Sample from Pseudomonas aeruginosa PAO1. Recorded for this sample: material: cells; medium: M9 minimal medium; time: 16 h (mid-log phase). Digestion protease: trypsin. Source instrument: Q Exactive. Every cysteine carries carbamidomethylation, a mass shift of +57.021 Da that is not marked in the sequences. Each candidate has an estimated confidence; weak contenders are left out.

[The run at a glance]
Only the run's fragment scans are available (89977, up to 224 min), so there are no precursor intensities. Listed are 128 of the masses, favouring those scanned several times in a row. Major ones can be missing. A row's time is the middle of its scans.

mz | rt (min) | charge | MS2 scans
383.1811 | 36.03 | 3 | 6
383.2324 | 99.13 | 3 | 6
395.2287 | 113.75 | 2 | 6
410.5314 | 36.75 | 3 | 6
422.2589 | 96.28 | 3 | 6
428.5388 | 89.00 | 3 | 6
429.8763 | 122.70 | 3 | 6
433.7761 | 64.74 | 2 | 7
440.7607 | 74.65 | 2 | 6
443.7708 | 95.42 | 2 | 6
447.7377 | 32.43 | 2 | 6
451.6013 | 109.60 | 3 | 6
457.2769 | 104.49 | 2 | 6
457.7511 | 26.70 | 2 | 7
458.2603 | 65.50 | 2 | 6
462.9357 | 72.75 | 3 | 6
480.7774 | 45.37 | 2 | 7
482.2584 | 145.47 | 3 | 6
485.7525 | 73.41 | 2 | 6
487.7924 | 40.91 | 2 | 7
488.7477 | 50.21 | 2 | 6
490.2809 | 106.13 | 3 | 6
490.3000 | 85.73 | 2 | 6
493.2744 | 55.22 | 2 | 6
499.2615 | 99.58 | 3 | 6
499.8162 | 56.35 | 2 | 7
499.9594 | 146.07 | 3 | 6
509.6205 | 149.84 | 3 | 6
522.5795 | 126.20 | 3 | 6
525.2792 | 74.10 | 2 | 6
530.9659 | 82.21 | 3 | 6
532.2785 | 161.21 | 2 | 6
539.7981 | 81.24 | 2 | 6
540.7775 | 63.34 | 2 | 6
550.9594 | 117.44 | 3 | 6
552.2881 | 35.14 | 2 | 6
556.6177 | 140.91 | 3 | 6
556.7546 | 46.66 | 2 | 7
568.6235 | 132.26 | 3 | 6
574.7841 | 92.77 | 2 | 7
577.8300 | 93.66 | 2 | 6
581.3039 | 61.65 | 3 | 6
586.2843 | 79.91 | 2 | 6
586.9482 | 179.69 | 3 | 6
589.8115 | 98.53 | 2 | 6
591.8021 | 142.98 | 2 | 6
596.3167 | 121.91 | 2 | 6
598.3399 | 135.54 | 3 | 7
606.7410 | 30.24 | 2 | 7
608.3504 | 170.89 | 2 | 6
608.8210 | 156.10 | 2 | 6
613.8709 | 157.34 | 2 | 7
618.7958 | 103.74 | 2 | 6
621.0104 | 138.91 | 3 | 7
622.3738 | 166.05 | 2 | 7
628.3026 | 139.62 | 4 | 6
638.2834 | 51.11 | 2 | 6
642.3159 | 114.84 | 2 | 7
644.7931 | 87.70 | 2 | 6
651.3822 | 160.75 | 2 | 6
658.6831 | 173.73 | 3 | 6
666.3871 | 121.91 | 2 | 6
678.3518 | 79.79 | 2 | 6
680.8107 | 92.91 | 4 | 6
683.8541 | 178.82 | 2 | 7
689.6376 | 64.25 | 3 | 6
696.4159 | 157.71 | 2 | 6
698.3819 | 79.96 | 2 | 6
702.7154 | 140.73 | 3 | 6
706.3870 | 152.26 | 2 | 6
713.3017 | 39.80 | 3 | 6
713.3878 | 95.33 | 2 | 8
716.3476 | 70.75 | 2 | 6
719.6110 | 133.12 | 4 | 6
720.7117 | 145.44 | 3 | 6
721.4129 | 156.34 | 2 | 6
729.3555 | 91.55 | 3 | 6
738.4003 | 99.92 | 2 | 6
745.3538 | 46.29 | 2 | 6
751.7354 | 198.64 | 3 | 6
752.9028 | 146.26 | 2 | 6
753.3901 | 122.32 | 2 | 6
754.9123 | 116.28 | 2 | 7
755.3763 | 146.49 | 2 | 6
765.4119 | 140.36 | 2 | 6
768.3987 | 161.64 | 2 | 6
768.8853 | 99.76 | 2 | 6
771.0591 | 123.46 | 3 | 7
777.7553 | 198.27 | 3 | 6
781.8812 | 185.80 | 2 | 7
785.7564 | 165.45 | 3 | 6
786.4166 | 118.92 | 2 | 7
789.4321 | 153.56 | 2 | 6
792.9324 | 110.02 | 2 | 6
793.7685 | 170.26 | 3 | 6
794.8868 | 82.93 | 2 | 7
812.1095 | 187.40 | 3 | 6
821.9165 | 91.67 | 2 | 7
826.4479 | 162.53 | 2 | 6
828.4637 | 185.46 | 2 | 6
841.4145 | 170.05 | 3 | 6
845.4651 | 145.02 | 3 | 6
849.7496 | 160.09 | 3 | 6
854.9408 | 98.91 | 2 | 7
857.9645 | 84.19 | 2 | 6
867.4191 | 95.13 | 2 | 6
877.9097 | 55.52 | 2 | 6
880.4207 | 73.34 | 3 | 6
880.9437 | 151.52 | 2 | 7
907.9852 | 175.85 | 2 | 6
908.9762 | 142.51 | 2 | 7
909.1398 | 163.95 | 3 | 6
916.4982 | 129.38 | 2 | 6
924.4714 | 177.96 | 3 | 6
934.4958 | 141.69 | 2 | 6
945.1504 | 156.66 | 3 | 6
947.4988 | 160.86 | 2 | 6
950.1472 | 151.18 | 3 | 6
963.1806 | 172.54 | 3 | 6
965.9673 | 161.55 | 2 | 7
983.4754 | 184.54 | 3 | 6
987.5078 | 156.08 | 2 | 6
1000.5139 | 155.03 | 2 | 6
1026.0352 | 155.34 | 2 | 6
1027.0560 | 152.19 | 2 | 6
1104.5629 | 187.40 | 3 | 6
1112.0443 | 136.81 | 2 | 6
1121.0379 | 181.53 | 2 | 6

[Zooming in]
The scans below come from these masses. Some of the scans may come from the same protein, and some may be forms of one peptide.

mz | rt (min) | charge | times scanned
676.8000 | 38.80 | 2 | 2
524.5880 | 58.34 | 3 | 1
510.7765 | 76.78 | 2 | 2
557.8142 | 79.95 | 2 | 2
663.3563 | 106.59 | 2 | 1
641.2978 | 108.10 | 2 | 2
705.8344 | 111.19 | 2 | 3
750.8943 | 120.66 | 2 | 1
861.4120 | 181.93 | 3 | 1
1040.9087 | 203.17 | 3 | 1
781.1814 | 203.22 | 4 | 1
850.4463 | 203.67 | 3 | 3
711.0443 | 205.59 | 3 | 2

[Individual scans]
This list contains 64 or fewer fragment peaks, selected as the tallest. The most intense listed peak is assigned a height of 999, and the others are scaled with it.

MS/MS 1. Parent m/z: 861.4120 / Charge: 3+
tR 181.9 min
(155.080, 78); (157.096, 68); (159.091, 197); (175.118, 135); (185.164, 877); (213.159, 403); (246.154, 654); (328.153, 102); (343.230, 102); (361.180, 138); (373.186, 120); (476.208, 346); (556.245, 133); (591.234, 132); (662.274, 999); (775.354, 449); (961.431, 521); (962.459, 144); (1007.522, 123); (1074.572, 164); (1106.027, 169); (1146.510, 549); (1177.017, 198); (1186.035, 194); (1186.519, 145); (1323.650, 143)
Likeliest peptide: LVCSADALHLENLGQWLADDDAR
Reliability: 99%
Labelled peaks: 662.274 (y6), 185.164 (a2), 246.154 (y2), 1146.510 (y10), 961.431 (y8), 775.354 (y7), 213.159 (b2), 476.208 (y4), 1177.017 (y21-NH3++), 159.091 (imm(W)), 361.180 (y3), 175.118 (y1), 591.234 (y5), 373.186 (b3)

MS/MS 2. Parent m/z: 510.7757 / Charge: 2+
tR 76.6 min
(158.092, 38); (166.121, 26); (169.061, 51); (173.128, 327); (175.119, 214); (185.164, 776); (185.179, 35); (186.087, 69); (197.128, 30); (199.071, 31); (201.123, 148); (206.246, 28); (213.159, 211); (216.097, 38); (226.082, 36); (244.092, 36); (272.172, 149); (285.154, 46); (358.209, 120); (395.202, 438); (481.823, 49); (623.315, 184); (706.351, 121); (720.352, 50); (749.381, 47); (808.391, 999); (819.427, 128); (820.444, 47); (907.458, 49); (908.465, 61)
Likeliest peptide: LVGQLDGYR
Reliability: 99%
Labelled peaks: 808.391 (y7), 185.164 (a2), 395.202 (y3), 175.119 (y1), 213.159 (b2), 623.315 (y5), 186.087 (int. GQ), 907.458 (y8), 285.154 (int. VGQ), 158.092 (y1-NH3)

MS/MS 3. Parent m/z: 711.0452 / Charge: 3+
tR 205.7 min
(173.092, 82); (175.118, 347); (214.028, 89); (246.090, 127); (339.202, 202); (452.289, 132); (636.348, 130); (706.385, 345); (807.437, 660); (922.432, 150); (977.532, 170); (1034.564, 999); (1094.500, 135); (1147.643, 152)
Likeliest peptide: MNADTPLQLLGGLTAAEFLR
Reliability: 90%
Labelled peaks: 1034.564 (y10), 807.437 (y7), 175.118 (y1), 706.385 (y6), 339.202 (int. PLQ), 977.532 (y9), 1147.643 (y11), 452.289 (int. PLQL), 246.090 (b2), 173.092 (int. TA)

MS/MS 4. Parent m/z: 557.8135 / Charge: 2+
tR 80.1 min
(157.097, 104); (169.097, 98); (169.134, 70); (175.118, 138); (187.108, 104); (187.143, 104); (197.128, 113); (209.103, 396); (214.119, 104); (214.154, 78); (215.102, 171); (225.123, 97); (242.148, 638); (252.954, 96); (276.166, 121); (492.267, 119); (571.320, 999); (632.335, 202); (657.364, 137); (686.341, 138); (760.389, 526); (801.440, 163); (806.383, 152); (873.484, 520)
Likeliest peptide: LQIQENLTR
Reliability: 99%
Labelled peaks: 242.148 (b2), 760.389 (y6), 873.484 (y7), 632.335 (y5), 175.118 (y1), 276.166 (y2), 492.267 (y8-H2O++), 225.123 (b2-NH3), 214.154 (a2)

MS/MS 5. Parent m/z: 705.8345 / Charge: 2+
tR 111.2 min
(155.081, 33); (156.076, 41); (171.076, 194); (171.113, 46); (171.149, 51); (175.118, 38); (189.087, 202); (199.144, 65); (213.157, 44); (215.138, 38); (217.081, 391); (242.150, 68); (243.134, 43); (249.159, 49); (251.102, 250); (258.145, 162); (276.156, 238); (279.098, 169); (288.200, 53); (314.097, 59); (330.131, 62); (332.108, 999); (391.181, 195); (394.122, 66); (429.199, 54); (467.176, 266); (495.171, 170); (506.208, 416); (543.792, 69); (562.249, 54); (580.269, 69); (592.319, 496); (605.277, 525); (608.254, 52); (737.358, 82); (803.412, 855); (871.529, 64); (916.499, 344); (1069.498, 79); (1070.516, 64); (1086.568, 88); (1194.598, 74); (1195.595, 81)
Likeliest peptide: TDDYLVVVDDEK
Reliability: 99%
Labelled peaks: 332.108 (b3), 803.412 (y7), 605.277 (y5), 506.208 (y4), 217.081 (b2), 916.499 (y8), 467.176 (a4), 251.102 (int. DY-CO), 276.156 (y2), 189.087 (a2), 391.181 (y3), 495.171 (b4), 279.098 (int. DY), 258.145 (y2-H2O), 1195.595 (y10 isotope), 1194.598 (y10), 394.122 (int. DDY), 199.144 (int. VV), 330.131 (int. VDD), 314.097 (b3-H2O), 429.199 (int. VVDD), 608.254 (b5), 171.149 (int. VV-CO), 213.157 (int. LV)

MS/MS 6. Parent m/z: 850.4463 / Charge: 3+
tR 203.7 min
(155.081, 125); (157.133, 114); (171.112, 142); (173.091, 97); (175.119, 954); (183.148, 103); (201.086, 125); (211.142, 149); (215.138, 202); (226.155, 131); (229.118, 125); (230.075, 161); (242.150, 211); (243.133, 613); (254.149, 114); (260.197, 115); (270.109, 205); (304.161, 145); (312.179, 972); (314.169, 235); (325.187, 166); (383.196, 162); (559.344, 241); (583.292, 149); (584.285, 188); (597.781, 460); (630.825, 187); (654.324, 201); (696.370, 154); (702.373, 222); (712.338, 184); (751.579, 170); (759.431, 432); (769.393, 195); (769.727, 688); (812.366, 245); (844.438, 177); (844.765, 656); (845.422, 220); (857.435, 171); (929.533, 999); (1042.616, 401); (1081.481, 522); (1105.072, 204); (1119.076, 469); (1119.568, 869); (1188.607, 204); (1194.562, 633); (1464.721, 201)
Likeliest peptide: RPEPCATPDGLLEALGIAEAEVLK
Reliability: 90%
Labelled peaks: 929.533 (y9), 844.765 (precursor-NH3+++), 1194.562 (b11), 1081.481 (b10), 597.781 (b11++), 759.431 (y7), 1042.616 (y10), 812.366 (b7), 559.344 (y5), 314.169 (int. LEA), 242.150 (int. ALG), 270.109 (int. PDG), 1188.607 (y23-NH3++), 654.324 (b12++), 844.438 (precursor-H2O+++), 383.196 (b3), 260.197 (y2)

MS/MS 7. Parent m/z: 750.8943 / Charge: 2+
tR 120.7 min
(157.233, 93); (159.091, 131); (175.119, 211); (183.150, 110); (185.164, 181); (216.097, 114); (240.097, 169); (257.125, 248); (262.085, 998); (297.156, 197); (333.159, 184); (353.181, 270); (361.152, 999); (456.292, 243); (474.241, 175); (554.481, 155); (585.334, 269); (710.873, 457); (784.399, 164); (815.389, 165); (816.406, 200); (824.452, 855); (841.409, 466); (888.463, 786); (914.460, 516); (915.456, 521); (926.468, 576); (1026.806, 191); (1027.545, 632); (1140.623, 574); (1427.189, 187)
Likeliest peptide: M(+15.99)NVLIVDDEPLAR
Reliability: 90%
Labelled peaks: 361.152 (b3), 262.085 (b2), 1027.545 (y9), 1140.623 (y10), 915.456 (y8 isotope), 914.460 (y8), 585.334 (y5), 456.292 (y4), 175.119 (y1), 297.156 (b3-CH4SO), 333.159 (a3), 474.241 (b4), 815.389 (y7), 784.399 (b7-NH3)

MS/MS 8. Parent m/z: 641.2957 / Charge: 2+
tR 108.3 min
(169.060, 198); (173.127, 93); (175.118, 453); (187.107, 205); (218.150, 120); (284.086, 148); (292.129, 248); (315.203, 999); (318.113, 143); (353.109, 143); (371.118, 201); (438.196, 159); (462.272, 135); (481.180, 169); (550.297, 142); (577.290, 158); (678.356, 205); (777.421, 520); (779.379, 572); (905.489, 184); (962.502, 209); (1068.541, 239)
Likeliest peptide: EGDSLAMDFPAK isolated at M+1
Reliability: 90%
Labelled peaks: 315.203 (y3), 779.379 (y7), 371.118 (b4-H2O), 169.060 (b2-H2O), 284.086 (b3-H2O), 318.113 (int. AMD), 462.272 (y4), 218.150 (y2)

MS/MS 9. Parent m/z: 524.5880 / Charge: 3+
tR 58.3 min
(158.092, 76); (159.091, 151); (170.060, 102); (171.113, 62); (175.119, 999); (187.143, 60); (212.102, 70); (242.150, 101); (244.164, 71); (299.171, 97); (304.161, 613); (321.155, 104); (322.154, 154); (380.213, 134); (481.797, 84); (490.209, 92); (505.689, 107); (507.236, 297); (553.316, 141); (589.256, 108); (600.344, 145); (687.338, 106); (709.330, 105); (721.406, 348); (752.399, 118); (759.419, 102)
Likeliest peptide: LQGLIQEHM(+15.99)SDER
Reliability: 40%
Competing matches: something unlisted [60%]
Labelled peaks: 175.119 (y1), 304.161 (y2), 589.256 (y5-CH4SO), 242.150 (b2), 299.171 (b3), 158.092 (y1-NH3), 171.113 (int. GL)

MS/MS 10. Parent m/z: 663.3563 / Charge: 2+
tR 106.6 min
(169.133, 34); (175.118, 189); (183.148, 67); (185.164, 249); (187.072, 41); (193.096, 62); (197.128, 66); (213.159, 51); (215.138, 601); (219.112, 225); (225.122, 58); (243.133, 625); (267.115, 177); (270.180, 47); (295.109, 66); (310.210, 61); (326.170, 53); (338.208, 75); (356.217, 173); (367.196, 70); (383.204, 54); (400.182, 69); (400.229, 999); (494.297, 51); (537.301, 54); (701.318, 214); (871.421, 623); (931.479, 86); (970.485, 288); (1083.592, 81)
Likeliest peptide: EILVGLGEDPQR
Reliability: 99%
Labelled peaks: 400.229 (y3), 243.133 (b2), 871.421 (y8), 215.138 (a2), 970.485 (y9), 185.164 (int. LV-CO), 701.318 (y6), 175.118 (y1), 356.217 (b3), 338.208 (b3-H2O), 225.122 (b2-H2O), 383.204 (y3-NH3), 213.159 (int. LV), 494.297 (b5-H2O), 270.180 (int. LVG), 187.072 (int. GE)

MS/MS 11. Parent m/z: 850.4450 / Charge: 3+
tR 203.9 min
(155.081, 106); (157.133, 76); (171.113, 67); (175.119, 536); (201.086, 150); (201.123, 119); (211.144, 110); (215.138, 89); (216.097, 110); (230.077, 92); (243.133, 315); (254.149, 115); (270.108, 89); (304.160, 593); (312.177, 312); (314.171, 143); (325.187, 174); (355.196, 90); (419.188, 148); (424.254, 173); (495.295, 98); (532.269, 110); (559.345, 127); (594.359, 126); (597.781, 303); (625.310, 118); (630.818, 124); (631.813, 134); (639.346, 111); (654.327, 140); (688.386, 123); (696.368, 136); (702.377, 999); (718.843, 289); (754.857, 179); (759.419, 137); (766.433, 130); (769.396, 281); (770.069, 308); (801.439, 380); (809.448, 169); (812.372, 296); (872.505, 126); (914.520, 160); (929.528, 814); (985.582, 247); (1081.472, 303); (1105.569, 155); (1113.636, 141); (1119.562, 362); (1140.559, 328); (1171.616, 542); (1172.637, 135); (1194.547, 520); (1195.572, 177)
The same precursor as scan 6 and at about the same time. The peaks in common include scan 6's b7, b10, b11, b11++, b12++, y5, y7 and y9.
Likeliest peptide: RPEPCATPDGLLEALGIAEAEVLK
Reliability: 90%
Labelled peaks: 929.528 (y9), 1194.547 (b11), 597.781 (b11++), 1081.472 (b10), 812.372 (b7), 718.843 (b13++), 314.171 (int. LEA), 1113.636 (y11), 654.327 (b12++), 759.419 (y7), 559.345 (y5), 872.505 (y8), 688.386 (y6), 270.108 (int. PDG)

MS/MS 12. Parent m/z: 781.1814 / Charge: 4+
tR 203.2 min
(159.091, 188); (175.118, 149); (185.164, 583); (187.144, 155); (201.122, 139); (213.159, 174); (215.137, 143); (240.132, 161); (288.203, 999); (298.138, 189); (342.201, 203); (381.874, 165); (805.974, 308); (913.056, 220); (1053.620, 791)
Likeliest peptide: VLEPSASNGEEALTLIDSLKPDIVLLDIR isolated at M+1
Reliability: 55%
Competing matches: something unlisted [45%]
Labelled peaks: 288.203 (y2), 1053.620 (y9), 185.164 (a2), 342.201 (b3), 213.159 (b2), 187.144 (int. LT-CO), 175.118 (y1), 215.137 (int. LT), 201.122 (int. SL)

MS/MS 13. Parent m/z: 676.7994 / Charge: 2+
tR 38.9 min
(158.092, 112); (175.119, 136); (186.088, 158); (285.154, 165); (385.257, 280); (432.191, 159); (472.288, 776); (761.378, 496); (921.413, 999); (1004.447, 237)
Likeliest peptide: VGQM(+15.99)CSSDSPLR
Reliability: 99%
Labelled peaks: 921.413 (y8), 472.288 (y4), 761.378 (y7), 385.257 (y3), 1004.447 (y9-CH4SO), 285.154 (b3), 432.191 (b4), 186.088 (int. GQ), 175.119 (y1), 158.092 (y1-NH3)

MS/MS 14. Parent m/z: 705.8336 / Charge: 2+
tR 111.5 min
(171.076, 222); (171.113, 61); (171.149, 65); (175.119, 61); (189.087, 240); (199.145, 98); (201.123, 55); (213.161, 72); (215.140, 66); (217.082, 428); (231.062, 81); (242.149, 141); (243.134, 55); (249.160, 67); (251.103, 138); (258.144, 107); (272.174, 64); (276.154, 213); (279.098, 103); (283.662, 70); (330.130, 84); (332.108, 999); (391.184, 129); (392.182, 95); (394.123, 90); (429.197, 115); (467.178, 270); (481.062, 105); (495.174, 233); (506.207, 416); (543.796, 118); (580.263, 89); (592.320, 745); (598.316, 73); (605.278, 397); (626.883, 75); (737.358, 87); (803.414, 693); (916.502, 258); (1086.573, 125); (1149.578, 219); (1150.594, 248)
The same precursor as scan 5 and at about the same time. Recurring here: scan 5's b3, b4, y2, y3, y4, y5, y7 and y8.
Likeliest peptide: TDDYLVVVDDEK
Reliability: 99%
Labelled peaks: 332.108 (b3), 803.414 (y7), 217.082 (b2), 506.207 (y4), 605.278 (y5), 467.178 (a4), 916.502 (y8), 189.087 (a2), 495.174 (b4), 276.154 (y2), 251.103 (int. DY-CO), 391.184 (y3), 429.197 (int. VVDD), 258.144 (y2-H2O), 279.098 (int. DY), 199.145 (int. VV), 392.182 (int. DYL), 394.123 (int. DDY), 330.130 (int. VDD), 231.062 (int. DD), 213.161 (int. LV), 171.149 (int. VV-CO)

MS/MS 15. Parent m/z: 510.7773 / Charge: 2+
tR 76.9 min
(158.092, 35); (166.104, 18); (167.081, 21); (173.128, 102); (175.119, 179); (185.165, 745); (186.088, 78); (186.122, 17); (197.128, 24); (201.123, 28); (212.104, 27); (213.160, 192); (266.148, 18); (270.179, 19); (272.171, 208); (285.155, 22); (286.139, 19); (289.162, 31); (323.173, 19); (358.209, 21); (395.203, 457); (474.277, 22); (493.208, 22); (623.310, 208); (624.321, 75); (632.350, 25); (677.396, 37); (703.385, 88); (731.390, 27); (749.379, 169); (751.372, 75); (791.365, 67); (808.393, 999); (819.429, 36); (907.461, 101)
The same precursor as scan 2 and at about the same time. Shared peaks include scan 2's b2, y1, y3, y5, y7 and y8.
Likeliest peptide: LVGQLDGYR
Reliability: 99%
Labelled peaks: 808.393 (y7), 185.165 (a2), 395.203 (y3), 623.310 (y5), 213.160 (b2), 175.119 (y1), 907.461 (y8), 186.088 (int. GQ), 751.372 (y6), 791.365 (y7-NH3), 158.092 (y1-NH3), 285.155 (int. VGQ), 493.208 (y4-NH3), 270.179 (b3), 286.139 (int. LDG)

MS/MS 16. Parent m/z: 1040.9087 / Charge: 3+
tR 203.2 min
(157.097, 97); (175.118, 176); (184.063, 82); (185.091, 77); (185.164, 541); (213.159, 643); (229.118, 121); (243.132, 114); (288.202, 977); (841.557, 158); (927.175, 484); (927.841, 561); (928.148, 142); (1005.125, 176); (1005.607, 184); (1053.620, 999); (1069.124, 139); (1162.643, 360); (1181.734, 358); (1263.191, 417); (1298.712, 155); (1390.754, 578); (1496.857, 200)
Likeliest peptide: VLEPSASNGEEALTLIDSLKPDIVLLDIR
Reliability: 90%
Labelled peaks: 1053.620 (y9), 288.202 (y2), 213.159 (b2), 185.164 (a2), 927.175 (y26+++), 1181.734 (y10), 1496.857 (y13), 175.118 (y1), 841.557 (y7), 1069.124 (y19++), 229.118 (int. ID), 243.132 (int. LE), 157.097 (int. PS-CO), 185.091 (int. PS)

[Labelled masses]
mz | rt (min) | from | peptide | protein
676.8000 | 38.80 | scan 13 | VGQM(+15.99)CSSDSPLR | JmjC domain-containing protein (Q9I0K8)
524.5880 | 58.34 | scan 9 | LQGLIQEHM(+15.99)SDER (only a guess) | JmjC domain-containing protein (Q9I0K8), if the peptide is right
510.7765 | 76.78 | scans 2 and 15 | LVGQLDGYR | algR
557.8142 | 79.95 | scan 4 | LQIQENLTR | folE1
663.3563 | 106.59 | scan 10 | EILVGLGEDPQR | folE1
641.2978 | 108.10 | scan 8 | EGDSLAMDFPAK isolated at M+1 | PA2770
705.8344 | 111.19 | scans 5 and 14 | TDDYLVVVDDEK | PA2770
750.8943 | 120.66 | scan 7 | M(+15.99)NVLIVDDEPLAR | algR
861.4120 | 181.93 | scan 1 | LVCSADALHLENLGQWLADDDAR | JmjC domain-containing protein (Q9I0K8)
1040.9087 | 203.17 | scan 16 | VLEPSASNGEEALTLIDSLKPDIVLLDIR | algR
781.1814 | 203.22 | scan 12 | VLEPSASNGEEALTLIDSLKPDIVLLDIR isolated at M+1 (uncertain) | algR, if the peptide is right
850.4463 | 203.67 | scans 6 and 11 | RPEPCATPDGLLEALGIAEAEVLK | PA2770
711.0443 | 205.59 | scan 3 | MNADTPLQLLGGLTAAEFLR | JmjC domain-containing protein (Q9I0K8)

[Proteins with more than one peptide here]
- Scans 1, 3 and 13: 3 peptides of JmjC domain-containing protein (PA2630, Q9I0K8). These scans cover residues 1-20, 153-164 and 350-372 of its 389 residues. Scan 9 may belong here too.
- Scans 2, 7, 15 and 16: 3 peptides of Positive alginate biosynthesis regulatory protein (algR, P26275). These scans cover residues 1-13 and 19-56 of its 248 residues. Scan 12 may belong here too.
- Scans 4 and 10: 2 peptides of GTP cyclohydrolase 1 1 (folE1, Q9HYG8). These scans cover residues 11-22 and 113-121 of its 186 residues.
- Scans 5, 6, 8, 11 and 14: 3 peptides of Uncharacterized isomerase PA2770 (PA2770, Q9I073). These scans cover residues 107-154 of its 259 residues.